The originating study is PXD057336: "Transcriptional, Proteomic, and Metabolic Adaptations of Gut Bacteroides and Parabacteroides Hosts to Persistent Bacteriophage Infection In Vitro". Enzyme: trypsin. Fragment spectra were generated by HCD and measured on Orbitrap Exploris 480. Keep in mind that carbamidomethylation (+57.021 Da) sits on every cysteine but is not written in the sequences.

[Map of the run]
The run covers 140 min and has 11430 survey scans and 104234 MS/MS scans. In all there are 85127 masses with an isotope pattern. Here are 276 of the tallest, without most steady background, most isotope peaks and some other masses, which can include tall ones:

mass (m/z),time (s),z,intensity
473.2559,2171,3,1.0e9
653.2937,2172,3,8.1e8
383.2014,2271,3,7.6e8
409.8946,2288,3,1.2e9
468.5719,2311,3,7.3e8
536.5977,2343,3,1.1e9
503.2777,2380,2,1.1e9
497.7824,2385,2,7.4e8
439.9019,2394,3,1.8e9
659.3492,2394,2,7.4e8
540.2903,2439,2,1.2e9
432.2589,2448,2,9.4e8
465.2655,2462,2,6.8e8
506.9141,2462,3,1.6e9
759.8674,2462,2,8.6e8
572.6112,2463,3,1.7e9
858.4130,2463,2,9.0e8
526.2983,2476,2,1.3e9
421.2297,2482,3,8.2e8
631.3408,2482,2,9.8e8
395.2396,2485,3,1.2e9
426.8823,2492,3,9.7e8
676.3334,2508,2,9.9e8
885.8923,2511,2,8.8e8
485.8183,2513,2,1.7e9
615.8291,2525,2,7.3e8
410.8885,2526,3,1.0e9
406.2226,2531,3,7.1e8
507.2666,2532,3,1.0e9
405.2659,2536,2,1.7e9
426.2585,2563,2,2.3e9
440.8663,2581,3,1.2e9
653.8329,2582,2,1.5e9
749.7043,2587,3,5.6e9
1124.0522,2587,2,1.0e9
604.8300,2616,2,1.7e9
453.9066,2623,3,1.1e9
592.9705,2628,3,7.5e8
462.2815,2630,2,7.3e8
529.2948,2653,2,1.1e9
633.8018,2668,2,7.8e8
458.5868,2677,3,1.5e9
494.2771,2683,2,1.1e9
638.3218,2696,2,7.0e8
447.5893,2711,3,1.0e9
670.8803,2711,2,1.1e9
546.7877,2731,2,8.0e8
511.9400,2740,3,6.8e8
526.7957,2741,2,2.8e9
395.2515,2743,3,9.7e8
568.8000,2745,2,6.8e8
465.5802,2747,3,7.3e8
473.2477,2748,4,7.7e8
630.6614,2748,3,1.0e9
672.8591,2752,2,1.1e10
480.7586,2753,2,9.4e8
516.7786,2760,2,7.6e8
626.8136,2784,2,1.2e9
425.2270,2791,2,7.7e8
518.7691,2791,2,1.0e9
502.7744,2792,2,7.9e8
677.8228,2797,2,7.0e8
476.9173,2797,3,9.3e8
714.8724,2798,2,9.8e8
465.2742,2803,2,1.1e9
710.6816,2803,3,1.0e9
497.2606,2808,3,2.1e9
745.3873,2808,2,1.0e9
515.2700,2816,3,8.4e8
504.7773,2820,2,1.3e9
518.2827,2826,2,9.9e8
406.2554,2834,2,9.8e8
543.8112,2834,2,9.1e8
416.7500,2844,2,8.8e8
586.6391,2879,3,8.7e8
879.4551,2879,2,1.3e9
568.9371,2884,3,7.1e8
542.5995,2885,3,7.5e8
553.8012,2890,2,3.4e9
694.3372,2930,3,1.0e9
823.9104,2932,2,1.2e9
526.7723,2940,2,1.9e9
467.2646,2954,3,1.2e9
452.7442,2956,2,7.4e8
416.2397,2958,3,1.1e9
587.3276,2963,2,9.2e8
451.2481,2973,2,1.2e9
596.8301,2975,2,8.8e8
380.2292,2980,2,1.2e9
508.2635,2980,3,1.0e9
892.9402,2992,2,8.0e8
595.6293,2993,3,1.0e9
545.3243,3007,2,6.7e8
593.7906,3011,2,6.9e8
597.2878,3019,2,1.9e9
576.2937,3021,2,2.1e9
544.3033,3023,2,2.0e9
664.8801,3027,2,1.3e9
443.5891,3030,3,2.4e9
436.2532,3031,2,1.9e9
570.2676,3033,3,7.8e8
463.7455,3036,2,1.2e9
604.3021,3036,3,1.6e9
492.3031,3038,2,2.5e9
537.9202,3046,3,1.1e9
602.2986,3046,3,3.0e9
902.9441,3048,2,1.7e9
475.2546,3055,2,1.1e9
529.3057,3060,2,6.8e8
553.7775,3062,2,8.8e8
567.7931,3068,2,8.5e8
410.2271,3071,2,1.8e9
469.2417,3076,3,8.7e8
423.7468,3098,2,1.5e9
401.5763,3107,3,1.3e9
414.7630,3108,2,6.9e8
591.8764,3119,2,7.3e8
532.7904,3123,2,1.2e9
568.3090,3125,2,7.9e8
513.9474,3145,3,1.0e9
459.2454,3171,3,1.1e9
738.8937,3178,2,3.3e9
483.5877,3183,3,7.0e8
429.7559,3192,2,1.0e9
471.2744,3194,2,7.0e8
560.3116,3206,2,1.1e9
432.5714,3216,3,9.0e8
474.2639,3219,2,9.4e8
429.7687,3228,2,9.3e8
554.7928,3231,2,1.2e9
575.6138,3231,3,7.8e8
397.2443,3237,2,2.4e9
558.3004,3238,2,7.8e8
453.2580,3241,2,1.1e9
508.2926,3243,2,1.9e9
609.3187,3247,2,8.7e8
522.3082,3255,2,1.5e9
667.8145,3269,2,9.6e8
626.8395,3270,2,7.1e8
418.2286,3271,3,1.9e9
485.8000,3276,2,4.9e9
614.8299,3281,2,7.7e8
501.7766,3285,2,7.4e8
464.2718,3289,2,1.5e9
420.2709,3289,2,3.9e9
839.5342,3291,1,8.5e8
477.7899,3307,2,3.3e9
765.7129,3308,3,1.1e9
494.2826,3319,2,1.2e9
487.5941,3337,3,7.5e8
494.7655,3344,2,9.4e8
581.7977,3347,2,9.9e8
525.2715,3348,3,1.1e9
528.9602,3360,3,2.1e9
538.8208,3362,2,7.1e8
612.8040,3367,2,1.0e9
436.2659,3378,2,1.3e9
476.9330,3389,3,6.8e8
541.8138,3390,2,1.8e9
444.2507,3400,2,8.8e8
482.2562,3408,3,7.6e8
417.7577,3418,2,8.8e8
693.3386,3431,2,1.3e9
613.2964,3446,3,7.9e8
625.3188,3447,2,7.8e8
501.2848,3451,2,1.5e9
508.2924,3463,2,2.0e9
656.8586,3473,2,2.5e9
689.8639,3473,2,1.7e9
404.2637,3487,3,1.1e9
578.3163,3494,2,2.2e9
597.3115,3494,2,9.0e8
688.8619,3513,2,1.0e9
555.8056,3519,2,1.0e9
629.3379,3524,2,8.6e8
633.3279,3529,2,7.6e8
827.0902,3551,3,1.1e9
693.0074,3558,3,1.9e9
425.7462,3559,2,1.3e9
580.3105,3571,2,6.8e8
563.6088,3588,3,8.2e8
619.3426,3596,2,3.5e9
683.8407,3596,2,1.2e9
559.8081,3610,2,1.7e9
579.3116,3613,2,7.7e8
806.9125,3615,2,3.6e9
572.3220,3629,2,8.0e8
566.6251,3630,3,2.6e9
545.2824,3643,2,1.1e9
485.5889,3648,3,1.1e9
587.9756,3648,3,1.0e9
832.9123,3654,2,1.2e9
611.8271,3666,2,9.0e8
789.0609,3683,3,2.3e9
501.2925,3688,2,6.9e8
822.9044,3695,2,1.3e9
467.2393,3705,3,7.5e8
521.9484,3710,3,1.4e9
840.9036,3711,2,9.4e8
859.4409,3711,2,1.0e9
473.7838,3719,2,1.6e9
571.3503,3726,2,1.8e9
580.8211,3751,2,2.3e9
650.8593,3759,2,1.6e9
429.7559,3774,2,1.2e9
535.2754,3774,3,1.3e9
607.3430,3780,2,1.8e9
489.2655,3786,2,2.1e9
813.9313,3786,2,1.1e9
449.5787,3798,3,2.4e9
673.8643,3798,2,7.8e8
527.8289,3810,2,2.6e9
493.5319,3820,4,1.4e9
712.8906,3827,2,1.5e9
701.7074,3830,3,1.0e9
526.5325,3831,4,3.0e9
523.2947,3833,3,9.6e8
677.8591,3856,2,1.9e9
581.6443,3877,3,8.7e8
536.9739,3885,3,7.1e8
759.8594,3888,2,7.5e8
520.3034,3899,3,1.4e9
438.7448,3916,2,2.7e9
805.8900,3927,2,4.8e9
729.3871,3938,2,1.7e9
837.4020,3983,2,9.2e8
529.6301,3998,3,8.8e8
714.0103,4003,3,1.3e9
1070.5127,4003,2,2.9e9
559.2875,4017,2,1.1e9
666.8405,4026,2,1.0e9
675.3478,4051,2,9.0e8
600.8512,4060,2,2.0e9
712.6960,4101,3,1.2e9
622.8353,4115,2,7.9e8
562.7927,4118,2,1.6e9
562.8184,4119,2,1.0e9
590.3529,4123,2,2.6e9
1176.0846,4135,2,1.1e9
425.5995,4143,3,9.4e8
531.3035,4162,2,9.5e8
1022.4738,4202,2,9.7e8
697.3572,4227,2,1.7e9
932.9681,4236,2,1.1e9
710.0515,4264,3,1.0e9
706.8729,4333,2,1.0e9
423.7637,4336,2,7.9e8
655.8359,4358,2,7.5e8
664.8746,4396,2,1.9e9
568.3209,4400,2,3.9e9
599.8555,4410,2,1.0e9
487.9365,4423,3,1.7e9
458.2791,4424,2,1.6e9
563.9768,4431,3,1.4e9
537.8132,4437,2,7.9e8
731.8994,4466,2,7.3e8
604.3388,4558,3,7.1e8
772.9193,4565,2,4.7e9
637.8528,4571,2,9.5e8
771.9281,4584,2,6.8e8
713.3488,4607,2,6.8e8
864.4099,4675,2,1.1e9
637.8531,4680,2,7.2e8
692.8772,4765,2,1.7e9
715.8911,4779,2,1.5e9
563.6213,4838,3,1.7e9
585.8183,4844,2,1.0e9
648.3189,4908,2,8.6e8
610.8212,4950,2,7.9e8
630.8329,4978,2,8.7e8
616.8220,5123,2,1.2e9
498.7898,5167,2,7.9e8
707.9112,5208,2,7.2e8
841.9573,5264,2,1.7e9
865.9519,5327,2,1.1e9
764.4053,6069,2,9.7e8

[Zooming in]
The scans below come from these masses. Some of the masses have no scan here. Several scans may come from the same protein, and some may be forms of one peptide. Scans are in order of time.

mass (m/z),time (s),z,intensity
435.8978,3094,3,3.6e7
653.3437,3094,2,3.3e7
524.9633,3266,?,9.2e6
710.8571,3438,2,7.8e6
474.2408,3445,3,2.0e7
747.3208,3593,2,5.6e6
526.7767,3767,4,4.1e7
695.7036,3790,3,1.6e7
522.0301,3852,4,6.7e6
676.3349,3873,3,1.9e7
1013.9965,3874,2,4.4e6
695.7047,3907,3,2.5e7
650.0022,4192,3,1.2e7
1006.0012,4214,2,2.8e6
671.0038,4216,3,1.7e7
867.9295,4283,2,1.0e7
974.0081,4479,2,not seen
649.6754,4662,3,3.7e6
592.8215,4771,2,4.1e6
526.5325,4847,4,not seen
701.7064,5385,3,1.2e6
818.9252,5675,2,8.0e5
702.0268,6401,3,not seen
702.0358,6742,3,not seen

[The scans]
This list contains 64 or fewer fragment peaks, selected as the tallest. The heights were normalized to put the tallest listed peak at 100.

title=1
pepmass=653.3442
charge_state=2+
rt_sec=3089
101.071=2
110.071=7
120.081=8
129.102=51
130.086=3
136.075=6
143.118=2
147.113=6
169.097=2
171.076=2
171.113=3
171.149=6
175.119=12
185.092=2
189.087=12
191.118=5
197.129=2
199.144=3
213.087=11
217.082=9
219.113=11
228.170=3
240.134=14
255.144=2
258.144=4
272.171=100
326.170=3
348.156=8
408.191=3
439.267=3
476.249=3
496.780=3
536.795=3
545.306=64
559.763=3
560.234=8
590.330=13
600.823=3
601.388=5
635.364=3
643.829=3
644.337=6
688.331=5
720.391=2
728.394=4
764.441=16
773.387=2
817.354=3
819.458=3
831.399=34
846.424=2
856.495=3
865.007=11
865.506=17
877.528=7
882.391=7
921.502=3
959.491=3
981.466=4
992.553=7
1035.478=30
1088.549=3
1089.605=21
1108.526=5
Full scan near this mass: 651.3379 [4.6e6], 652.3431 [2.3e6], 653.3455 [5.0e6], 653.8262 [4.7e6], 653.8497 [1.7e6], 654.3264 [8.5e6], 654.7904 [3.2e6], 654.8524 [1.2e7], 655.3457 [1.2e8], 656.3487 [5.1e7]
Marked peaks:
* 175.119 = y1 +R
* 764.441 = y6
* 877.528 = y7 +I
* 439.267 = y7^2
* 992.553 = y8 +D
* 496.780 = y8^2
* 1089.605 = y9 +P
* 545.306 = y9^2
* 217.082 = b2 +SE
* 536.795 = y9-NH3^2
* 600.823 = y10-H2O^2
* 189.087 = a2
* 644.337 = parent-H2O^2
* 326.170 = int. PDI
* 136.075 = imm(Y)
Match: SEPDIYNAIKR
Probability correct: 99%
Protein: Phosphoenolpyruvate carboxykinase (ATP) (pckA, A0A6N2V4I3, Bacteroides intestinalis)

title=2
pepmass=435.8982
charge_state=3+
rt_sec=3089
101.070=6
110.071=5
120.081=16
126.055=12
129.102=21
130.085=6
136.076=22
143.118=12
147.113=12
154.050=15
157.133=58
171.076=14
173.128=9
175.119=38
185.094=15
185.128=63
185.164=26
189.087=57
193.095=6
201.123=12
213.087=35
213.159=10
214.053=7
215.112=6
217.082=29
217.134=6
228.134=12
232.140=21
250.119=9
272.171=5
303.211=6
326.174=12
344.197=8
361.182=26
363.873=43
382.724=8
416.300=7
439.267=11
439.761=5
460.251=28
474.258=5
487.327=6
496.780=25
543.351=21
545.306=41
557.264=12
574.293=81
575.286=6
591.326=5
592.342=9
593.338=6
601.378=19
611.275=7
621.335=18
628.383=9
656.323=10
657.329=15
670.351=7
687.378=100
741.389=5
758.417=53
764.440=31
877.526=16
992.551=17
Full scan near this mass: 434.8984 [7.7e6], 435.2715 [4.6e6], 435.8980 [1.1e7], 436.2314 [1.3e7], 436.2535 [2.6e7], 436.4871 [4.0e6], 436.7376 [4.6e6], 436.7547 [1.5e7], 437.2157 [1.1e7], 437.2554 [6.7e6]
The same neutral mass as scan 1, in a different charge state and at about the same time. The peaks in common include that scan's b2, y1, y6, y7, y7^2, y8, y8^2 and y9^2.
Marked peaks:
* 175.119 = y1 +R
* 303.211 = y2 +K
* 416.300 = y3 +I
* 601.378 = y5 +NA
* 764.440 = y6 +Y
* 382.724 = y6^2
* 877.526 = y7 +I
* 439.267 = y7^2
* 992.551 = y8 +D
* 496.780 = y8^2
* 545.306 = y9^2 +P
* 363.873 = y9^3
* 217.082 = b2 +SE
* 189.087 = a2
* 326.174 = int. PDI
* 136.076 = imm(Y)
Match: SEPDIYNAIKR
Probability correct: 99%
Protein: Phosphoenolpyruvate carboxykinase (ATP) (pckA, A0A6N2V4I3, Bacteroides intestinalis)

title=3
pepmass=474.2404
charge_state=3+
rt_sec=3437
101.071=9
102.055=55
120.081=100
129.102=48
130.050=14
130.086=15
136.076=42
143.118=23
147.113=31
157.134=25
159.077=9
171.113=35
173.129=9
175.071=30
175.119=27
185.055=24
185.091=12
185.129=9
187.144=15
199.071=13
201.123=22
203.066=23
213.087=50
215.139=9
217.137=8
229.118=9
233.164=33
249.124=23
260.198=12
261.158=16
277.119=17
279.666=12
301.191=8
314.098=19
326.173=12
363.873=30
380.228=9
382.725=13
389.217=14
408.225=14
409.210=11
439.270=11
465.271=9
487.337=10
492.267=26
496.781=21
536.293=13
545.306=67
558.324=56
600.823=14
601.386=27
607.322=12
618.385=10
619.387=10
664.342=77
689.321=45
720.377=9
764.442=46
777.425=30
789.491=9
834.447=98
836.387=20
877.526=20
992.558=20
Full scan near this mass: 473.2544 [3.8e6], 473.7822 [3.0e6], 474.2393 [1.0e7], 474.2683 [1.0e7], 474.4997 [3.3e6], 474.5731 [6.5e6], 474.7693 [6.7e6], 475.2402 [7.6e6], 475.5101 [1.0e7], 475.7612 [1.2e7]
Compared with scan 1, the neutral mass is about 115.03 Da heavier. Shared peaks include scan 1's y1, y6, y7, y7^2, y8, y8^2 and y9^2.
Marked peaks:
* 175.119 = y1 +R
* 487.337 = y4 +AIK
* 601.386 = y5 +N
* 301.191 = y5^2
* 764.442 = y6 +Y
* 382.725 = y6^2
* 877.526 = y7 +I
* 439.270 = y7^2
* 992.558 = y8 +D
* 496.781 = y8^2
* 545.306 = y9^2 +P
* 363.873 = y9^3
* 203.066 = b2 +DS
* 536.293 = y9-H2O^2
* 600.823 = y10-H2O^2
* 185.055 = b2-H2O
* 314.098 = b3-H2O
* 175.071 = a2
* 326.173 = int. PDI
* 102.055 = imm(E)
* 136.076 = imm(Y)
Match: DSEPDIYNAIKR
Probability correct: 99%
Protein: Phosphoenolpyruvate carboxykinase (ATP) (pckA, A0A6N2V4I3, Bacteroides intestinalis)
Another precursor seems to contribute: IGLGAQFGGK (2+), giving y1 147.113, b2 171.113, y3 261.158, y4 408.225, y6 607.322, y7 664.342, y8 777.425, y9 834.447

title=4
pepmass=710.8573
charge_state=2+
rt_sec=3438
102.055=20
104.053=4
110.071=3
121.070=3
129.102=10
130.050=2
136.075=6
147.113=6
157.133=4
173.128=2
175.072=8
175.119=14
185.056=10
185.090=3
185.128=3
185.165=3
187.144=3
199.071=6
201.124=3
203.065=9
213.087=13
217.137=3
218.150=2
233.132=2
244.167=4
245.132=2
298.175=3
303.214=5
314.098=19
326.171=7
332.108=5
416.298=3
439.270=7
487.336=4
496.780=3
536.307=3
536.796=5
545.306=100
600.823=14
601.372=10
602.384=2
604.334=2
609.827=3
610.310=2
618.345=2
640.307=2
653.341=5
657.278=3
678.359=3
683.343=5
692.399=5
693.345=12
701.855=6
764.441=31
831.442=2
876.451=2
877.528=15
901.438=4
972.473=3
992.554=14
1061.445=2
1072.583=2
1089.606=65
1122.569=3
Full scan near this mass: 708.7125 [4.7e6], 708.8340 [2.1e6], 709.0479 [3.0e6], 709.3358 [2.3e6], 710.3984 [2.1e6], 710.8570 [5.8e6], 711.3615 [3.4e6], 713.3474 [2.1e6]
Same neutral mass as scan 3, in a different charge state and at about the same time. Recurring here: that scan's y4, y5, y6, y7, y7^2, y8, y8^2 and y9^2.
Marked peaks:
* 175.119 = y1 +R
* 303.214 = y2 +K
* 416.298 = y3 +I
* 487.336 = y4 +A
* 601.372 = y5 +N
* 764.441 = y6 +Y
* 877.528 = y7 +I
* 439.270 = y7^2
* 992.554 = y8 +D
* 496.780 = y8^2
* 1089.606 = y9 +P
* 545.306 = y9^2
* 609.827 = y10^2 +E
* 653.341 = y11^2 +S
* 203.065 = b2 +DS
* 332.108 = b3 +E
* 657.278 = b6 +PDI
* 1072.583 = y9-NH3
* 536.307 = y9-H2O^2
* 536.796 = y9-NH3^2
* 600.823 = y10-H2O^2
* 185.056 = b2-H2O
* 314.098 = b3-H2O
* 175.072 = a2
* 701.855 = parent-H2O^2
* 157.133 = int. AI-CO
* 185.090 = int. PD-CO
* 185.128 = int. AI
* 213.087 = int. PD
* 326.171 = int. PDI
* 102.055 = imm(E)
* 136.075 = imm(Y)
Match: DSEPDIYNAIKR
Probability correct: 99%
Protein: Phosphoenolpyruvate carboxykinase (ATP) (pckA, A0A6N2V4I3, Bacteroides intestinalis)

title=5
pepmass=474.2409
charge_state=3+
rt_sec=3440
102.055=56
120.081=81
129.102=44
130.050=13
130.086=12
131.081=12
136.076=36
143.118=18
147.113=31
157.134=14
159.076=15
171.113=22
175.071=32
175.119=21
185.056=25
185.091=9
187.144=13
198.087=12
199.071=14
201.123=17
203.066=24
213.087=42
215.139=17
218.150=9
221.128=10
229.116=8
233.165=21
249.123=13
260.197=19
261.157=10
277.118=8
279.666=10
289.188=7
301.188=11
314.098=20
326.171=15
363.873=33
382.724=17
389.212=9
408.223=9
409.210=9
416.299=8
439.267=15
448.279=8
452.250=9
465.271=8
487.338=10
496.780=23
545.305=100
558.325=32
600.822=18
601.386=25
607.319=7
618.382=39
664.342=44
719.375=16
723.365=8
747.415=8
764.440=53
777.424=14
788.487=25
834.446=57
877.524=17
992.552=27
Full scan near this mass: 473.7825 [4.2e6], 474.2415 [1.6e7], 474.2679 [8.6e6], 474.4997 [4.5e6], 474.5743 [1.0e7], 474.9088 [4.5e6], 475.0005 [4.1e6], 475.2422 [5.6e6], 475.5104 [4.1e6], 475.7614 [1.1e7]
The same neutral mass as scan 4, at another charge and at about the same time. Recurring here: that scan's y3, y4, y6, y7, y7^2, y8, y8^2 and y9^2.
Marked peaks:
* 175.119 = y1 +R
* 416.299 = y3 +IK
* 487.338 = y4 +A
* 764.440 = y6 +YN
* 382.724 = y6^2
* 877.524 = y7 +I
* 439.267 = y7^2
* 992.552 = y8 +D
* 496.780 = y8^2
* 545.305 = y9^2 +P
* 363.873 = y9^3
* 203.066 = b2 +DS
* 747.415 = y6-NH3
* 600.822 = y10-H2O^2
* 185.056 = b2-H2O
* 314.098 = b3-H2O
* 175.071 = a2
* 326.171 = int. PDI
* 102.055 = imm(E)
* 136.076 = imm(Y)
Match: DSEPDIYNAIKR
Probability correct: 99%
Protein: Phosphoenolpyruvate carboxykinase (ATP) (pckA, A0A6N2V4I3, Bacteroides intestinalis)
Another precursor seems to contribute: IGLGAQFGGK (2+), giving y1 147.113, b2 171.113, y3 261.157, y4 408.223, y6 607.319, y7 664.342, y8 777.424, y9 834.446

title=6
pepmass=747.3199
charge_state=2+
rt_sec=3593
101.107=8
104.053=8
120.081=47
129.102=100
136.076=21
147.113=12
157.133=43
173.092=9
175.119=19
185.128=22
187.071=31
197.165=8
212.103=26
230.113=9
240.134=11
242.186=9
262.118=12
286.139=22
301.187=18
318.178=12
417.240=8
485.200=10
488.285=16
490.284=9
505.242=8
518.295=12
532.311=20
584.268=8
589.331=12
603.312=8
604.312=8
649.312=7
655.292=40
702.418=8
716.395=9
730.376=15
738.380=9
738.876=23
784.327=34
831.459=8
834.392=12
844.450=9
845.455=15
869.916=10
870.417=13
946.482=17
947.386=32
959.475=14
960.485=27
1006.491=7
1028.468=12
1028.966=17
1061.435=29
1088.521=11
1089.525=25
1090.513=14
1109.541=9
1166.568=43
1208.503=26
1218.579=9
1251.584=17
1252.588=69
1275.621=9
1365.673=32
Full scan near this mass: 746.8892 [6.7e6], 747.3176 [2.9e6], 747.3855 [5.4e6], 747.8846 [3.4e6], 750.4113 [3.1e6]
Marked peaks:
* 147.113 = y1 +K
* 655.292 = y6
* 784.327 = y7 +E
* 947.386 = y8 +Y
* 1061.435 = y9 +N
* 1208.503 = y10 +F
* 187.071 = b2 +EG
* 286.139 = b3 +V
* 129.102 = y1-H2O
* 101.107 = imm(K)
* 120.081 = imm(F)
* 136.076 = imm(Y)
Match: EGVFNYEGGCYAK
Probability correct: 99%
Protein: Phosphoenolpyruvate carboxykinase (ATP) (pckA, A0A6N2V4I3, Bacteroides intestinalis)

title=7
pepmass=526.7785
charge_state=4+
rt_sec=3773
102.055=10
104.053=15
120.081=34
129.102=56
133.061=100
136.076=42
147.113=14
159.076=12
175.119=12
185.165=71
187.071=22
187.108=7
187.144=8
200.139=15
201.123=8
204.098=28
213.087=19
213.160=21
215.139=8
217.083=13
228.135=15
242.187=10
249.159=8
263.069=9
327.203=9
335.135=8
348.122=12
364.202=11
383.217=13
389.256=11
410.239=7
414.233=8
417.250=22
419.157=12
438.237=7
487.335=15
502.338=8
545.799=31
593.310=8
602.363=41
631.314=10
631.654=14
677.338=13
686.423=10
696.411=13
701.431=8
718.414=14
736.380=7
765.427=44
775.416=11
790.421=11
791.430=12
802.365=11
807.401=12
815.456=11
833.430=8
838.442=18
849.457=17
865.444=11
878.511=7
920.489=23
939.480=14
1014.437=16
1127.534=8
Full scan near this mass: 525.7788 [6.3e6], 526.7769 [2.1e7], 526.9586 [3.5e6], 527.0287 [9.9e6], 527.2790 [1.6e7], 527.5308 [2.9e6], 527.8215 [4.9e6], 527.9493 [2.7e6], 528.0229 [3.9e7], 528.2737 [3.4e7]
Marked peaks:
* 175.119 = y1 +R
* 487.335 = y4 +AIK
* 602.363 = y5 +N[Deamidated]
* 765.427 = y6 +Y
* 383.217 = y6^2
* 878.511 = y7 +I
* 545.799 = y9^2 +PD
* 364.202 = y9^3
* 593.310 = y15^3
* 631.314 = y16^3 +N
* 213.160 = b2 +VI
* 327.203 = b3 +N
* 200.139 = y3-NH3^2
* 185.165 = a2
* 102.055 = imm(E)
* 136.076 = imm(Y)
* 631.654 = y16^3 M+1
Match: VINLDKDSEPDIYN[Deamidated]AIKR
Probability correct: 90%
Protein: Phosphoenolpyruvate carboxykinase (ATP) (pckA, A0A6N2V4I3, Bacteroides intestinalis)

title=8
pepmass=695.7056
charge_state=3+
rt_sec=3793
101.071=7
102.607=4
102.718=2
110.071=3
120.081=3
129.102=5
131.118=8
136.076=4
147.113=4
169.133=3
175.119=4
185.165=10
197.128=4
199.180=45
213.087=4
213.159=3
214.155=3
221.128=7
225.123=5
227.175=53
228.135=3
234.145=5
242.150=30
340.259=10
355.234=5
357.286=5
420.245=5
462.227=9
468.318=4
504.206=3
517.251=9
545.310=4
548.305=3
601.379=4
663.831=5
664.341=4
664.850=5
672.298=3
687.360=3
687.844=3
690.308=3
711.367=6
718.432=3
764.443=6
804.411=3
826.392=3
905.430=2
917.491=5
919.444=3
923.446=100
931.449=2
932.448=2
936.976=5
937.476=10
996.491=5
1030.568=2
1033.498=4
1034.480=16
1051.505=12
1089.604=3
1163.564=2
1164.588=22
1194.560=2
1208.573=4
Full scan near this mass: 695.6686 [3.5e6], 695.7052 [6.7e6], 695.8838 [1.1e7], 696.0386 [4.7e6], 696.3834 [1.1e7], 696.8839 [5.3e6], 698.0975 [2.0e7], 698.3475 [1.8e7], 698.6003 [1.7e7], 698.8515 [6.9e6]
Marked peaks:
* 175.119 = y1 +R
* 601.379 = y5
* 764.443 = y6 +Y
* 1089.604 = y9 +PDI
* 545.310 = y9^2
* 936.976 = y16^2
* 213.159 = b2 +VI
* 996.491 = b9
* 1208.573 = b11 +PD
* 826.392 = b15-H2O^2
* 185.165 = a2
* 136.076 = imm(Y)
* 937.476 = y16^2 M+1
Match: VINLD[Dehydrated]KDSEPDIYNAIKR
Probability correct: 15%
Alternative assignments: VINLDKD[Dehydrated]SEPDIYNAIKR (15%); VINLDKDSE[Dehydrated]PDIYNAIKR (5%); VINLDKDS[Dehydrated]EPDIYNAIKR (5%)
The fragments leave the site open.
Protein: Phosphoenolpyruvate carboxykinase (ATP) (pckA, A0A6N2V4I3, Bacteroides intestinalis), if the peptide is right

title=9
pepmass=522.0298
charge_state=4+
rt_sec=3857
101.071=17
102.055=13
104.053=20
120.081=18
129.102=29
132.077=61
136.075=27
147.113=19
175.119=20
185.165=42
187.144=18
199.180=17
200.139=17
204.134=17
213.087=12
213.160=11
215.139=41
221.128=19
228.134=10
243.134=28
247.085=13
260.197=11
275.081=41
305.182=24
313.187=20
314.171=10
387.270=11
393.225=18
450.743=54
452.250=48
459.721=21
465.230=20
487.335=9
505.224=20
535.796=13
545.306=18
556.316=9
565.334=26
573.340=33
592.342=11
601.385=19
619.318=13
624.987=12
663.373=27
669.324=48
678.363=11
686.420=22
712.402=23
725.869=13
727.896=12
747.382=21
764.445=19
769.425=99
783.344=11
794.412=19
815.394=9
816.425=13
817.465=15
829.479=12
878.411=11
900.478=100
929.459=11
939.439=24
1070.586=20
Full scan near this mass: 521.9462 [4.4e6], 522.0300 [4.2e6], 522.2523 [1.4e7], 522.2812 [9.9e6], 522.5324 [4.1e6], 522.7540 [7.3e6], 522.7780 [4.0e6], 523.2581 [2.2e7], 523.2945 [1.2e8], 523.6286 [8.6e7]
Marked peaks:
* 175.119 = y1 +R
* 487.335 = y4 +AIK
* 764.445 = y6 +YN
* 545.306 = y9^2 +PDI
* 624.987 = y16^3
* 213.160 = b2 +VI
* 200.139 = y3-NH3^2
* 185.165 = a2
* 102.055 = imm(E)
* 136.075 = imm(Y)
Match: VINLDKD[Dehydrated]SEPDIYNAIKR
Probability correct: 10%
Alternative assignments: VINLD[Dehydrated]KDSEPDIYNAIKR (10%); VINLDKDSE[Dehydrated]PDIYNAIKR (5%); VINLDKDS[Dehydrated]EPDIYNAIKR (5%)
The fragments leave the site open.
Protein: Phosphoenolpyruvate carboxykinase (ATP) (pckA, A0A6N2V4I3, Bacteroides intestinalis), if the peptide is right

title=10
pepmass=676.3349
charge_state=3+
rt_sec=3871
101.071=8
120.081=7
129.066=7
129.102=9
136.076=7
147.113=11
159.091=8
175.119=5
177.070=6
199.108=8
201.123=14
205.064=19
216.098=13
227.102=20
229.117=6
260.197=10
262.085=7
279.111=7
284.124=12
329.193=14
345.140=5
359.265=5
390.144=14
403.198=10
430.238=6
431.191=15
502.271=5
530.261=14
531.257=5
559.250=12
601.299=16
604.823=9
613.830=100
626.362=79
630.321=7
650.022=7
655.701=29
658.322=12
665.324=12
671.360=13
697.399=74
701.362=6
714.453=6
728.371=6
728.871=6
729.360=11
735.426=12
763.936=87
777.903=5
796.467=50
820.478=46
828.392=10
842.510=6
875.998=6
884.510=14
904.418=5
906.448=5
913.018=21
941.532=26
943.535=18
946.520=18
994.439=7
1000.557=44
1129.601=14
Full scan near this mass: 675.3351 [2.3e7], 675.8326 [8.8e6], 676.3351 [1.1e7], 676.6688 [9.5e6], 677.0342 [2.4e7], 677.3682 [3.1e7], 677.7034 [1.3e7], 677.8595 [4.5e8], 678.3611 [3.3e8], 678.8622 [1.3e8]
Marked peaks:
* 147.113 = y1 +K
* 665.324 = y6
* 828.392 = y7 +Y
* 728.371 = y12^2
* 777.903 = y13^2 +V
* 906.448 = y15^2 +EQ
* 216.098 = b2 +TN
* 345.140 = b3 +E
* 129.102 = y1-H2O
* 101.071 = imm(Q)
* 136.076 = imm(Y)
* 159.091 = imm(W)
* 728.871 = y12^2 M+1
Match: TNEQVILNTWYGGEM[Oxidation]KK
Probability correct: 90%
Protein: Phosphoenolpyruvate carboxykinase (ATP) (pckA, A0A6N2V4I3, Bacteroides intestinalis)
Another precursor seems to contribute: M[Oxidation]GGQLGGDRVTVQNLQVLK (3+), giving b2 205.064, y2 260.197, b3 262.085, y3 359.265, b4 390.144, y6 714.453, y7 842.510

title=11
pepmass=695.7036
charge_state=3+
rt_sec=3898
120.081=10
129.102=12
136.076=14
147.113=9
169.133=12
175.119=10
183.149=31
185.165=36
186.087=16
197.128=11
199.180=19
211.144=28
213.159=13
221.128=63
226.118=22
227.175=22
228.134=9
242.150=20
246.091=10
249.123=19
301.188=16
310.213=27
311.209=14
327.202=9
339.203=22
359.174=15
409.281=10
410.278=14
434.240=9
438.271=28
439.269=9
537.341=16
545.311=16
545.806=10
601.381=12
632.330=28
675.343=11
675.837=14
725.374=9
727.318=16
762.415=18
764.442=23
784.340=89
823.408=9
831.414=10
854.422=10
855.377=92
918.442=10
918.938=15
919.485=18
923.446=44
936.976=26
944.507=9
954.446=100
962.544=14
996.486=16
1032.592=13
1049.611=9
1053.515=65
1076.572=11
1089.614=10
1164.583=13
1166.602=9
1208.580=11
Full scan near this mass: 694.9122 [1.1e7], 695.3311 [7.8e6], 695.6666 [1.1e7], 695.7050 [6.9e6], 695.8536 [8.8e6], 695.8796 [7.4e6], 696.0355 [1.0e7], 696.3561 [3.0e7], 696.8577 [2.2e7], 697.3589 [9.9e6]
Marked peaks:
* 175.119 = y1 +R
* 601.381 = y5
* 301.188 = y5^2
* 764.442 = y6 +Y
* 439.269 = y7^2 +I
* 1089.614 = y9 +PD
* 545.311 = y9^2
* 823.408 = y14^2
* 936.976 = y16^2 +NL
* 213.159 = b2 +VI
* 327.202 = b3 +N
* 434.240 = b8^2
* 996.486 = b9 +E
* 1208.580 = b11 +PD
* 762.415 = b7-H2O
* 185.165 = a2
* 136.076 = imm(Y)
Match: VINLDKD[Dehydrated]SEPDIYNAIKR
Probability correct: 35%
Alternative assignments: VINLD[Dehydrated]KDSEPDIYNAIKR (35%); VINLDKDS[Dehydrated]EPDIYNAIKR (10%); VINLDKDSE[Dehydrated]PDIYNAIKR (5%)
The fragments leave the site open.
Protein: Phosphoenolpyruvate carboxykinase (ATP) (pckA, A0A6N2V4I3, Bacteroides intestinalis)

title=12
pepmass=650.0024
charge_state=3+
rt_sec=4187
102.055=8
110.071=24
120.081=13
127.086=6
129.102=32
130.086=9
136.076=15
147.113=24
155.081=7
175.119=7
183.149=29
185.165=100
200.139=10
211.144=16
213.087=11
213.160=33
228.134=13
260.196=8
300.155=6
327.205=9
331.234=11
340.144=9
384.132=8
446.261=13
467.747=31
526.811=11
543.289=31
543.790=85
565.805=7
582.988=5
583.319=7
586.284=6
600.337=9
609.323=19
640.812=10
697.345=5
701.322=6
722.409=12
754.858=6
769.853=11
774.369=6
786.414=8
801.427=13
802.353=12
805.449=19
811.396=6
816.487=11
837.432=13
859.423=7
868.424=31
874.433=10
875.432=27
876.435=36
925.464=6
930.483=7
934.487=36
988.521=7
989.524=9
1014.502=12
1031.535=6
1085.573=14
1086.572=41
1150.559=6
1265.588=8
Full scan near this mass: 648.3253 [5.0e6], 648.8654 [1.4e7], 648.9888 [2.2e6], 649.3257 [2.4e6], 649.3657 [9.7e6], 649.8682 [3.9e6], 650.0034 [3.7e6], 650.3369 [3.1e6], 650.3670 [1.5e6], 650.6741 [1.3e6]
Relative to scan 7, this peptide measures about 156.10 Da lighter. Recurring here: that scan's b2 and b3. Shifted by that mass, divided by the ion's charge: that scan's y4 to 331.234 (y3 here), y5 to 446.261 (y4 here), y6 to 609.323 (y5 here), y7 to 722.409 (y6 here), y9^2 to 467.747 (y8^2 here).
Marked peaks:
* 147.113 = y1 +K
* 260.196 = y2 +I
* 331.234 = y3 +A
* 446.261 = y4 +N[Deamidated]
* 609.323 = y5 +Y
* 722.409 = y6 +I
* 837.432 = y7 +D
* 934.487 = y8 +P
* 467.747 = y8^2
* 1150.559 = y10 +SE
* 1265.588 = y11 +D
* 697.345 = y12^2 +K
* 754.858 = y13^2 +D
* 811.396 = y14^2 +L
* 868.424 = y15^2 +N
* 213.160 = b2 +VI
* 327.205 = b3 +N
* 1014.502 = b9
* 129.102 = y1-H2O
* 130.086 = y1-NH3
* 859.423 = y15-H2O^2
* 185.165 = a2
* 300.155 = int. N[Deamidated]AI
* 102.055 = imm(E)
* 136.076 = imm(Y)
Match: VINLDKDSEPDIYN[Deamidated]AIK
Probability correct: 99%
Protein: Phosphoenolpyruvate carboxykinase (ATP) (pckA, A0A6N2V4I3, Bacteroides intestinalis)

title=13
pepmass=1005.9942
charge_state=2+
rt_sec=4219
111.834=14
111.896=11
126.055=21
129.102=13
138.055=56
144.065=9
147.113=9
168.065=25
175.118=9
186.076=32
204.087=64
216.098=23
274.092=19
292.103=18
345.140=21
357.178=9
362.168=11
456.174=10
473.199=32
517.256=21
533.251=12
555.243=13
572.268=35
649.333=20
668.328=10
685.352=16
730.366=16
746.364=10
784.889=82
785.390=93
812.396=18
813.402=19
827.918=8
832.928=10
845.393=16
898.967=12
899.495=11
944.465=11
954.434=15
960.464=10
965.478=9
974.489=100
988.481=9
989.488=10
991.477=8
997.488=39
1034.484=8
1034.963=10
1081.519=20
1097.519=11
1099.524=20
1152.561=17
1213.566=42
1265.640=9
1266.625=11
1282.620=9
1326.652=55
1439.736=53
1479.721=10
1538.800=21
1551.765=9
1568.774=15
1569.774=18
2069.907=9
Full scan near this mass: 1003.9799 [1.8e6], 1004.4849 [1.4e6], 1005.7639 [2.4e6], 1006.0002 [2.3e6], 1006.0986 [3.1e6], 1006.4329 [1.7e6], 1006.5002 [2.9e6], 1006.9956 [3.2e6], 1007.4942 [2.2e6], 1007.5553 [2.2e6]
Relative to scan 10, this peptide measures about 16.01 Da lighter. Shared peaks include that scan's b2, b3 and y1. Shifted by that mass: that scan's y7 to 812.396.
Marked peaks:
* 147.113 = y1 +K
* 649.333 = y6
* 812.396 = y7 +Y
* 1099.524 = y9 +TW
* 1213.566 = y10 +N
* 1326.652 = y11 +L
* 1439.736 = y12 +I
* 1538.800 = y13 +V
* 216.098 = b2 +TN
* 345.140 = b3 +E
* 473.199 = b4 +Q
* 572.268 = b5 +V
* 685.352 = b6 +I
* 129.102 = y1-H2O
* 1081.519 = y9-H2O
* 456.174 = b4-NH3
* 555.243 = b5-NH3
* 668.328 = b6-NH3
* 997.488 = parent-NH3^2
* 357.178 = int. EQV
Match: TNEQVILNTWYGGEMKK
Probability correct: 90%
Protein: Phosphoenolpyruvate carboxykinase (ATP) (pckA, A0A6N2V4I3, Bacteroides intestinalis)

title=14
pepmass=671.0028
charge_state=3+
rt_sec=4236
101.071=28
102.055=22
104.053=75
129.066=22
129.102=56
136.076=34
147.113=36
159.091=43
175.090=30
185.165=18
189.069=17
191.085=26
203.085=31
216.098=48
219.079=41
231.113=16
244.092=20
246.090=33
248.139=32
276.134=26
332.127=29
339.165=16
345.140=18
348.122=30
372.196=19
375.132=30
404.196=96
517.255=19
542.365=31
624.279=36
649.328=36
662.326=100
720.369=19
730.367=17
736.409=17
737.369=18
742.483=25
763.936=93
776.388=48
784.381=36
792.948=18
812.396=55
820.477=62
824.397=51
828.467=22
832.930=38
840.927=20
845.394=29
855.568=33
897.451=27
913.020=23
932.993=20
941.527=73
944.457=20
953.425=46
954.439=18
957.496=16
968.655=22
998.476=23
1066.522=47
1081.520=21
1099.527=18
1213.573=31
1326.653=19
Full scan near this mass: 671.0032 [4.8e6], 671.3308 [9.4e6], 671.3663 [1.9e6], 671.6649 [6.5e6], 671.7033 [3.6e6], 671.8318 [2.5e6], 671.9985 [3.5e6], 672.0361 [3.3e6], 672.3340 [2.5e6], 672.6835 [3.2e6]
The same neutral mass as scan 13, at another charge and at about the same time. Shared peaks include scan 13's b2, b3, y1, y6, y7, y9, y10 and y11.
Marked peaks:
* 147.113 = y1 +K
* 649.328 = y6
* 812.396 = y7 +Y
* 998.476 = y8 +W
* 1099.527 = y9 +T
* 1213.573 = y10 +N
* 1326.653 = y11 +L
* 720.369 = y12^2 +I
* 216.098 = b2 +TN
* 345.140 = b3 +E
* 129.102 = y1-H2O
* 1081.520 = y9-H2O
* 244.092 = int. GGE
* 375.132 = int. GGEM
* 101.071 = imm(Q)
* 102.055 = imm(E)
* 104.053 = imm(M)
* 136.076 = imm(Y)
* 159.091 = imm(W)
Match: TNEQVILNTWYGGEMKK
Probability correct: 99%
Protein: Phosphoenolpyruvate carboxykinase (ATP) (pckA, A0A6N2V4I3, Bacteroides intestinalis)
Another precursor seems to contribute: M[Oxidation]AELGTQLAHVDGGVPNMR (3+), giving b2 219.079, b3 348.122, y4 517.255, y7 730.367, y8 845.394, y9 944.457

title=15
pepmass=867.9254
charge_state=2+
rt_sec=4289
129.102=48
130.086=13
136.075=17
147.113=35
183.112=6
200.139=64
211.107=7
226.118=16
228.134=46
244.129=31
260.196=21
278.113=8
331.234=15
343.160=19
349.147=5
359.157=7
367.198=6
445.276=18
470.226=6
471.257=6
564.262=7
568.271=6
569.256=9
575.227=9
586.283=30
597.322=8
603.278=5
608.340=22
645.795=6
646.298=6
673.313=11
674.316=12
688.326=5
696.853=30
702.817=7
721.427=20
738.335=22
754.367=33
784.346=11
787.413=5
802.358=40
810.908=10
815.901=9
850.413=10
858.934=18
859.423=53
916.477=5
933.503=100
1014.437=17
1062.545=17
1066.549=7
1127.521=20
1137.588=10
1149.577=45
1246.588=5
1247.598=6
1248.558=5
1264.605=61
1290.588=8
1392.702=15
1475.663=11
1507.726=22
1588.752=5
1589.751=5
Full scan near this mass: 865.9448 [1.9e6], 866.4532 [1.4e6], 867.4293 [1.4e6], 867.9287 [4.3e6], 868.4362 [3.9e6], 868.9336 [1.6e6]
Against scan 12, this peptide measures about 213.15 Da lighter. Recurring here: scan 12's y1, y2 and y3.
Marked peaks:
* 147.113 = y1 +K
* 260.196 = y2 +I
* 331.234 = y3 +A
* 445.276 = y4 +N
* 608.340 = y5 +Y
* 721.427 = y6 +I
* 933.503 = y8 +PD
* 1062.545 = y9 +E
* 1149.577 = y10 +S
* 1264.605 = y11 +D
* 1392.702 = y12 +K
* 696.853 = y12^2
* 1507.726 = y13 +D
* 754.367 = y13^2
* 810.908 = y14^2 +L
* 228.134 = b2 +NL
* 343.160 = b3 +D
* 471.257 = b4 +K
* 586.283 = b5 +D
* 673.313 = b6 +S
* 802.358 = b7 +E
* 1014.437 = b9 +PD
* 1127.521 = b10 +I
* 564.262 = b10^2
* 1290.588 = b11 +Y
* 645.795 = b11^2
* 702.817 = b12^2 +N
* 1475.663 = b13 +A
* 738.335 = b13^2
* 1588.752 = b14 +I
* 129.102 = y1-H2O
* 130.086 = y1-NH3
* 916.477 = y8-NH3
* 1246.588 = y11-H2O
* 211.107 = b2-NH3
* 568.271 = b5-H2O
* 569.256 = b5-NH3
* 784.346 = b7-H2O
* 200.139 = a2
* 859.423 = parent-NH3^2
* 244.129 = int. DK
* 278.113 = int. YN
* 359.157 = int. DKD
* 603.278 = int. PDIYN
* 674.316 = int. PDIYNA
* 136.075 = imm(Y)
* 646.298 = b11^2 M+1
* 1247.598 = y11-H2O M+1
* 1589.751 = b14 M+1
Match: NLDKDSEPDIYNAIK
Probability correct: 99%
Protein: Phosphoenolpyruvate carboxykinase (ATP) (pckA, A0A6N2V4I3, Bacteroides intestinalis)

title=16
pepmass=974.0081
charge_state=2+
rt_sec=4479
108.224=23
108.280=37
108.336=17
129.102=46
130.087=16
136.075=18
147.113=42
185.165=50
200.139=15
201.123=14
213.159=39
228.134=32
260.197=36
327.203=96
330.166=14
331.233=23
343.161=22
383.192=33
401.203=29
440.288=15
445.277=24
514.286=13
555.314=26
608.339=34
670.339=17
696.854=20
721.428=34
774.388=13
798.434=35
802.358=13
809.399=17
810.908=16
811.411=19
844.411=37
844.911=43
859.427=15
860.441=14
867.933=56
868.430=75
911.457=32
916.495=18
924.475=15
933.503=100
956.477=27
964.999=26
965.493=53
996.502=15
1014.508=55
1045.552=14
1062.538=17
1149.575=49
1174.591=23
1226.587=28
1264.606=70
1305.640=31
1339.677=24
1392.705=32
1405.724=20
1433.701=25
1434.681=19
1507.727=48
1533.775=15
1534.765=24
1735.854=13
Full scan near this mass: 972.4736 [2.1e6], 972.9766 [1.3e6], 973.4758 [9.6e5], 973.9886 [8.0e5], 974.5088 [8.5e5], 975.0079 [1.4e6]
Relative to scan 12, this peptide measures about 0.98 Da lighter. Shared peaks include scan 12's b2, b3, b9, y1, y2 and y3. Moved by the same mass: that scan's y4 to 445.277, y5 to 608.339, y6 to 721.428, y8 to 933.503, y10 to 1149.575.
Marked peaks:
* 147.113 = y1 +K
* 260.197 = y2 +I
* 331.233 = y3 +A
* 445.277 = y4 +N
* 608.339 = y5 +Y
* 721.428 = y6 +I
* 933.503 = y8 +PD
* 1062.538 = y9 +E
* 1149.575 = y10 +S
* 1264.606 = y11 +D
* 1392.705 = y12 +K
* 696.854 = y12^2
* 1507.727 = y13 +D
* 810.908 = y14^2 +L
* 867.933 = y15^2 +N
* 924.475 = y16^2 +I
* 213.159 = b2 +VI
* 327.203 = b3 +N
* 440.288 = b4 +L
* 555.314 = b5 +D
* 798.434 = b7 +KD
* 1014.508 = b9 +SE
* 1226.587 = b11 +PD
* 1339.677 = b12 +I
* 670.339 = b12^2
* 844.411 = b15^2 +YNA
* 129.102 = y1-H2O
* 130.087 = y1-NH3
* 996.502 = b9-H2O
* 185.165 = a2
* 964.999 = parent-H2O^2
* 965.493 = parent-NH3^2
* 200.139 = int. IN-CO
* 228.134 = int. IN
* 343.161 = int. NLD
* 136.075 = imm(Y)
* 811.411 = y14^2 M+1
* 844.911 = b15^2 M+1
* 868.430 = y15^2 M+1
Match: VINLDKDSEPDIYNAIK
Probability correct: 99%
Protein: Phosphoenolpyruvate carboxykinase (ATP) (pckA, A0A6N2V4I3, Bacteroides intestinalis)

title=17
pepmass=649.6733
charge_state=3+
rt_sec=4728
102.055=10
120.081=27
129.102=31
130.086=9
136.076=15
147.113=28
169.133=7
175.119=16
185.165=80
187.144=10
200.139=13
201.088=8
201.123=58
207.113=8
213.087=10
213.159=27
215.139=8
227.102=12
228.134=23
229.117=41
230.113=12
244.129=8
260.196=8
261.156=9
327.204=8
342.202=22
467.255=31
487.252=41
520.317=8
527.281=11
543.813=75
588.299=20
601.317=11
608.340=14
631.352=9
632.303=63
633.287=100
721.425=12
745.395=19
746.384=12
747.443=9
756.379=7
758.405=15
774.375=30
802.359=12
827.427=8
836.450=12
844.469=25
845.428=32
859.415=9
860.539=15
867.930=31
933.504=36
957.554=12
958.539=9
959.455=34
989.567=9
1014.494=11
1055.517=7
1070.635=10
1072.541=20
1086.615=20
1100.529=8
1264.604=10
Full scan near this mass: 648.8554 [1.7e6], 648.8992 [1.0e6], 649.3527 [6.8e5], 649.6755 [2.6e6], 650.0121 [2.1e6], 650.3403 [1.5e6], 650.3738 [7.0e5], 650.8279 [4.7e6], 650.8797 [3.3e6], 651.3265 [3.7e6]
The same neutral mass as scan 16, in a different charge state, but 4 min later. Shared peaks include that scan's b3, y1, y2, y5, y6, y8, y11 and y15^2.
Marked peaks:
* 147.113 = y1 +K
* 260.196 = y2 +I
* 608.340 = y5 +YNA
* 721.425 = y6 +I
* 836.450 = y7 +D
* 933.504 = y8 +P
* 467.255 = y8^2
* 1264.604 = y11 +DSE
* 867.930 = y15^2
* 213.159 = b2 +VI
* 327.204 = b3 +N
* 129.102 = y1-H2O
* 130.086 = y1-NH3
* 859.415 = y15-NH3^2
* 185.165 = a2
* 102.055 = imm(E)
* 136.076 = imm(Y)
Match: VINLDKDSEPDIYNAIK
Probability correct: 99%
Protein: Phosphoenolpyruvate carboxykinase (ATP) (pckA, A0A6N2V4I3, Bacteroides intestinalis)

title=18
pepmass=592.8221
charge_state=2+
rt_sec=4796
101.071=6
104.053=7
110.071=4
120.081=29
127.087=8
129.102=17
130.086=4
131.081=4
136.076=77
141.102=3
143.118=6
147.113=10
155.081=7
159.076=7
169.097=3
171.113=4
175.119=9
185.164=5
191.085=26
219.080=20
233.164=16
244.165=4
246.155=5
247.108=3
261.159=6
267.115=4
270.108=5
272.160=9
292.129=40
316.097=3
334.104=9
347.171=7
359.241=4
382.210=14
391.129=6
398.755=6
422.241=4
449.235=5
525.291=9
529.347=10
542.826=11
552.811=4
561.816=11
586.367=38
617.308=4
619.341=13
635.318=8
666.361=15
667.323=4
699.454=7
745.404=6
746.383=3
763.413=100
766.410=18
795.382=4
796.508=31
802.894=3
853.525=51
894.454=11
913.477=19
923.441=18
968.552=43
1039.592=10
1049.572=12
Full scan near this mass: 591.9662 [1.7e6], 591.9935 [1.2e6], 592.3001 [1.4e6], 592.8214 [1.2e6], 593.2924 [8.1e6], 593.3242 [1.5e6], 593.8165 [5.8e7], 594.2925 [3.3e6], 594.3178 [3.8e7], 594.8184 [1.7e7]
Marked peaks:
* 147.113 = y1 +K
* 449.235 = y5
* 619.341 = y7 +GL
* 766.410 = y8 +F
* 913.477 = y9 +F
* 159.076 = b2 +SA
* 272.160 = b3 +I
* 129.102 = y1-H2O
* 130.086 = y1-NH3
* 131.081 = a2
* 244.165 = a3
* 120.081 = imm(F)
Match: SAIFFGLSGTGK
Probability correct: 85%
Protein: Phosphoenolpyruvate carboxykinase (ATP) (pckA, A0A6N2V4I3, Bacteroides intestinalis)

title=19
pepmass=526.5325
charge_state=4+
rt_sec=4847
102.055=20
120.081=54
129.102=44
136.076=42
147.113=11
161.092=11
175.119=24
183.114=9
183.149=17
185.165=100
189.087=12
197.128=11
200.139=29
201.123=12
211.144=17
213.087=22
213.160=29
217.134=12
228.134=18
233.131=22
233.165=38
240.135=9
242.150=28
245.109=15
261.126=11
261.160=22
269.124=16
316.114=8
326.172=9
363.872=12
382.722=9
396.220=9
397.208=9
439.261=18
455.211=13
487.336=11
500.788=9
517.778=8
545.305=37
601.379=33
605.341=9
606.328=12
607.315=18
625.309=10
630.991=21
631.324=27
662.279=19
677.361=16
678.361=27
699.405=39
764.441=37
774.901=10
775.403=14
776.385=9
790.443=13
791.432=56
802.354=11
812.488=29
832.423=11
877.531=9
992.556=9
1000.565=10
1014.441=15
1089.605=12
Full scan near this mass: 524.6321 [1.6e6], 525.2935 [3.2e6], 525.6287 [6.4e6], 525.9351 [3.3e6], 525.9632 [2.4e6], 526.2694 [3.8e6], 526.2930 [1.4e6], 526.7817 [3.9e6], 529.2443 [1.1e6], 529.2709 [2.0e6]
Against scan 7, the neutral mass is about 0.98 Da lighter. Shared peaks include scan 7's b2, y1 and y4. Shifted by that mass, divided by the ion's charge: that scan's y5 to 601.379, y6 to 764.441, y6^2 to 382.722, y7 to 877.531, y9^2 to 545.305.
Marked peaks:
* 175.119 = y1 +R
* 487.336 = y4 +AIK
* 601.379 = y5 +N
* 764.441 = y6 +Y
* 382.722 = y6^2
* 877.531 = y7 +I
* 439.261 = y7^2
* 992.556 = y8 +D
* 1089.605 = y9 +P
* 545.305 = y9^2
* 363.872 = y9^3
* 774.901 = y13^2
* 832.423 = y14^2 +D
* 630.991 = y16^3 +NL
* 213.160 = b2 +VI
* 200.139 = y3-NH3^2
* 185.165 = a2
* 326.172 = int. PDI
* 455.211 = int. EPDI
* 102.055 = imm(E)
* 136.076 = imm(Y)
* 631.324 = y16^3 M+1
* 775.403 = y13^2 M+1
Match: VINLDKDSEPDIYNAIKR
Probability correct: 99%
Protein: Phosphoenolpyruvate carboxykinase (ATP) (pckA, A0A6N2V4I3, Bacteroides intestinalis)

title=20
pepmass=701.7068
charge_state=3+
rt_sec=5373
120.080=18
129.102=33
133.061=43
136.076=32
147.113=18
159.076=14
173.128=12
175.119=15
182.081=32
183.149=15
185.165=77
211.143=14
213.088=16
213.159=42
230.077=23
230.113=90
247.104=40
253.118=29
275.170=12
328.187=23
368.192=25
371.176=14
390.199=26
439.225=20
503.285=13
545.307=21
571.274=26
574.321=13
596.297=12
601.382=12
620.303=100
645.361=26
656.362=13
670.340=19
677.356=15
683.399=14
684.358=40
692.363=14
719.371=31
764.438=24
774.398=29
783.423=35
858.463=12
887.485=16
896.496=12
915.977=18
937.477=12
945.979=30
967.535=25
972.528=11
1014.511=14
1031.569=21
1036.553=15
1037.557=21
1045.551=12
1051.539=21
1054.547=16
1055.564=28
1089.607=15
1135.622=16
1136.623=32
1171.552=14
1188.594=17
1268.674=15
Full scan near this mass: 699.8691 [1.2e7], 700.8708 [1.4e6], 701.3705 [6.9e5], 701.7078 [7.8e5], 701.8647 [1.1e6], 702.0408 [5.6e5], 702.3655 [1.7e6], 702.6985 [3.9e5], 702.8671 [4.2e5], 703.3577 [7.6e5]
The same neutral mass as scan 19, in a different charge state, but 9 min later. Recurring here: scan 19's b2, y1, y5, y6, y9 and y9^2.
Marked peaks:
* 175.119 = y1 +R
* 601.382 = y5
* 764.438 = y6 +Y
* 1089.607 = y9 +PDI
* 545.307 = y9^2
* 945.979 = y16^2
* 213.159 = b2 +VI
* 683.399 = b6
* 1014.511 = b9 +DSE
* 670.340 = b12^2 +PDI
* 937.477 = y16-NH3^2
* 185.165 = a2
* 136.076 = imm(Y)
Match: VINLDKDSEPDIYNAIKR
Probability correct: 90%
Protein: Phosphoenolpyruvate carboxykinase (ATP) (pckA, A0A6N2V4I3, Bacteroides intestinalis)

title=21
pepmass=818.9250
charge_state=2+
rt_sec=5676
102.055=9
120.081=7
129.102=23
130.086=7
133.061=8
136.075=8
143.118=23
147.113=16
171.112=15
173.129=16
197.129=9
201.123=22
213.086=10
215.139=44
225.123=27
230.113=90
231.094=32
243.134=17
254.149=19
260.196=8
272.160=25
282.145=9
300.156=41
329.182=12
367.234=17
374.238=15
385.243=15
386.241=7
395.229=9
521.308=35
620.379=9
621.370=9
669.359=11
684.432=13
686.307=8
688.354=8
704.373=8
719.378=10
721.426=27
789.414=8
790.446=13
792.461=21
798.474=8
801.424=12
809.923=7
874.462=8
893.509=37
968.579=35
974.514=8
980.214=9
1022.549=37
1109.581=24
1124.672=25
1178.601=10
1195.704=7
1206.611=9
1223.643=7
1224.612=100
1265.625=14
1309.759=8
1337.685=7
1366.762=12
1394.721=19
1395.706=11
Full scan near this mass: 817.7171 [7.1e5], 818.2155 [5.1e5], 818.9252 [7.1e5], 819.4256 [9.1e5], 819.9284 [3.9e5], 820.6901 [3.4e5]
Marked peaks:
* 147.113 = y1 +K
* 260.196 = y2 +L
* 374.238 = y3 +N
* 521.308 = y4 +F
* 620.379 = y5 +V
* 721.426 = y6 +T
* 792.461 = y7 +A
* 893.509 = y8 +T
* 1022.549 = y9 +E
* 1109.581 = y10 +S
* 1224.612 = y11 +N[Deamidated]
* 1337.685 = y12 +L
* 669.359 = y12^2
* 1394.721 = y13 +G
* 243.134 = b2 +EL
* 300.156 = b3 +G
* 129.102 = y1-H2O
* 130.086 = y1-NH3
* 1206.611 = y11-H2O
* 225.123 = b2-H2O
* 282.145 = b3-H2O
* 395.229 = b4-H2O
* 102.055 = a1
* 215.139 = a2
* 272.160 = a3
* 809.923 = parent-H2O^2
* 143.118 = int. LG-CO
* 171.112 = int. LG
* 173.129 = int. TV-CO
* 201.123 = int. TV
* 120.081 = imm(F)
Match: ELGLN[Deamidated]SETATVFNLK
Probability correct: 99%
Protein: Phosphoenolpyruvate carboxykinase (ATP) (pckA, A0A6N2V4I3, Bacteroides intestinalis)

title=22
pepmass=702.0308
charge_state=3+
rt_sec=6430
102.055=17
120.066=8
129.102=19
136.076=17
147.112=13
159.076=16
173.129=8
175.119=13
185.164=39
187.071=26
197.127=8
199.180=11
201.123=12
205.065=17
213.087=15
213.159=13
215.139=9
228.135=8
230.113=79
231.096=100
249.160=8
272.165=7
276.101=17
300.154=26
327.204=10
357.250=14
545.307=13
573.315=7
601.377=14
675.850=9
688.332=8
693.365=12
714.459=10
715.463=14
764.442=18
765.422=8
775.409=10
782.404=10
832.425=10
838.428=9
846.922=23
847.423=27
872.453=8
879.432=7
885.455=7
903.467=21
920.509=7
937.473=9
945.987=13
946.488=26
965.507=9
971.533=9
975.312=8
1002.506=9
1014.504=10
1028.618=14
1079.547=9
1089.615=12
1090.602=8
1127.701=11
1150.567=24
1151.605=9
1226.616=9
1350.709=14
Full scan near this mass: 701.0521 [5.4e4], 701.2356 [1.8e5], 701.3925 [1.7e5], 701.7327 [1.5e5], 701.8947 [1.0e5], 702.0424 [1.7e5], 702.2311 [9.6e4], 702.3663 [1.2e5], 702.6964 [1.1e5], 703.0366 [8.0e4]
Marked peaks:
* 175.119 = y1 +R
* 601.377 = y5
* 764.442 = y6 +Y
* 1089.615 = y9 +PDI
* 545.307 = y9^2
* 832.425 = y14^2
* 945.987 = y16^2 +NL
* 1002.506 = y17^2 +I
* 213.159 = b2 +VI
* 327.204 = b3 +N
* 885.455 = b8
* 1014.504 = b9 +E
* 937.473 = y16-NH3^2
* 185.164 = a2
* 102.055 = imm(E)
* 136.076 = imm(Y)
* 946.488 = y16^2 M+1
Match: VINLDKDSEPDIYNAIKR via the M+1 peak
Probability correct: 60%
Protein: Phosphoenolpyruvate carboxykinase (ATP) (pckA, A0A6N2V4I3, Bacteroides intestinalis), if the peptide is right

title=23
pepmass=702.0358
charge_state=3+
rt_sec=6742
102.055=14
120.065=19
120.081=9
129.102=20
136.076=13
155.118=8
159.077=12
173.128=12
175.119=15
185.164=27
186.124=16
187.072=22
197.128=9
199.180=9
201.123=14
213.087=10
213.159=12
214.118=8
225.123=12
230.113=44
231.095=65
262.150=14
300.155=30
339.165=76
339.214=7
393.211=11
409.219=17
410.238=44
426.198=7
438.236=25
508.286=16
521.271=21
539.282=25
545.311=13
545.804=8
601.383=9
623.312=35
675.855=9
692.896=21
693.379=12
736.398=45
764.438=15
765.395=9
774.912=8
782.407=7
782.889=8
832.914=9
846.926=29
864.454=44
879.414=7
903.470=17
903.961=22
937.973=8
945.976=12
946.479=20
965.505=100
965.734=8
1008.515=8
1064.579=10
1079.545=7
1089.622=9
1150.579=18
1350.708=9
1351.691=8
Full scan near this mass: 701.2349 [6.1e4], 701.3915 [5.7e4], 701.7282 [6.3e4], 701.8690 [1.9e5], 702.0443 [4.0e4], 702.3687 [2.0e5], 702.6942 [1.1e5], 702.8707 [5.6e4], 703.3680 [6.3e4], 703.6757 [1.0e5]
Marked peaks:
* 175.119 = y1 +R
* 601.383 = y5
* 764.438 = y6 +Y
* 1089.622 = y9 +PDI
* 545.311 = y9^2
* 774.912 = y13^2
* 946.479 = y16^2 +N[Deamidated]LD
* 213.159 = b2 +VI
* 965.505 = b17^2
* 937.973 = y16-NH3^2
* 539.282 = b5-NH3
* 782.407 = b7-NH3
* 185.164 = a2
* 102.055 = imm(E)
* 136.076 = imm(Y)
Match: VIN[Deamidated]LDKDSEPDIYNAIKR
Probability correct: 40%
Protein: Phosphoenolpyruvate carboxykinase (ATP) (pckA, A0A6N2V4I3, Bacteroides intestinalis), if the peptide is right

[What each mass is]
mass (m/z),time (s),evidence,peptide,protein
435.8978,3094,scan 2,SEPDIYNAIKR,pckA
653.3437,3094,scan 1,SEPDIYNAIKR,pckA
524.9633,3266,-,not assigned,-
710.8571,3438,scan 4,DSEPDIYNAIKR,pckA
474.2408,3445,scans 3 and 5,DSEPDIYNAIKR,pckA
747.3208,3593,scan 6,EGVFNYEGGCYAK,pckA
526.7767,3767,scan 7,VINLDKDSEPDIYN[Deamidated]AIKR,pckA
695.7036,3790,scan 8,VINLD[Dehydrated]KDSEPDIYNAIKR (only a guess),"pckA, if the peptide is right"
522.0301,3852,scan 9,VINLDKD[Dehydrated]SEPDIYNAIKR (only a guess),"pckA, if the peptide is right"
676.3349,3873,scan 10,TNEQVILNTWYGGEM[Oxidation]KK,pckA
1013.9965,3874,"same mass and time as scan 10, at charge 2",TNEQVILNTWYGGEM[Oxidation]KK,pckA
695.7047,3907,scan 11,VINLDKD[Dehydrated]SEPDIYNAIKR (site uncertain),pckA
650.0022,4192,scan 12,VINLDKDSEPDIYN[Deamidated]AIK,pckA
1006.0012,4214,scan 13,TNEQVILNTWYGGEMKK,pckA
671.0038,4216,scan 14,TNEQVILNTWYGGEMKK,pckA
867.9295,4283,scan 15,NLDKDSEPDIYNAIK,pckA
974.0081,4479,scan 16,VINLDKDSEPDIYNAIK,pckA
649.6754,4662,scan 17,VINLDKDSEPDIYNAIK,pckA
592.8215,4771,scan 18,SAIFFGLSGTGK,pckA
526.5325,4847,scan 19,VINLDKDSEPDIYNAIKR,pckA
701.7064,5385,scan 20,VINLDKDSEPDIYNAIKR,pckA
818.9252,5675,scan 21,ELGLN[Deamidated]SETATVFNLK,pckA
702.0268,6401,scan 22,VINLDKDSEPDIYNAIKR via the M+1 peak (uncertain),"pckA, if the peptide is right"
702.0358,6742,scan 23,VIN[Deamidated]LDKDSEPDIYNAIKR (only a guess),"pckA, if the peptide is right"

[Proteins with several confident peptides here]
- Scans 1, 2, 3, 4, 5, 6, 7, 10, 11, 12, 13, 14, 15, 16, 17, 18, 19, 20 and 21: 9 peptides of Phosphoenolpyruvate carboxykinase (ATP) (pckA, A0A6N2V4I3, Bacteroides intestinalis). These scans cover residues 176-207, 238-249 and 271-301 of its 535 residues. Scans 8, 9, 22 and 23 may belong here too.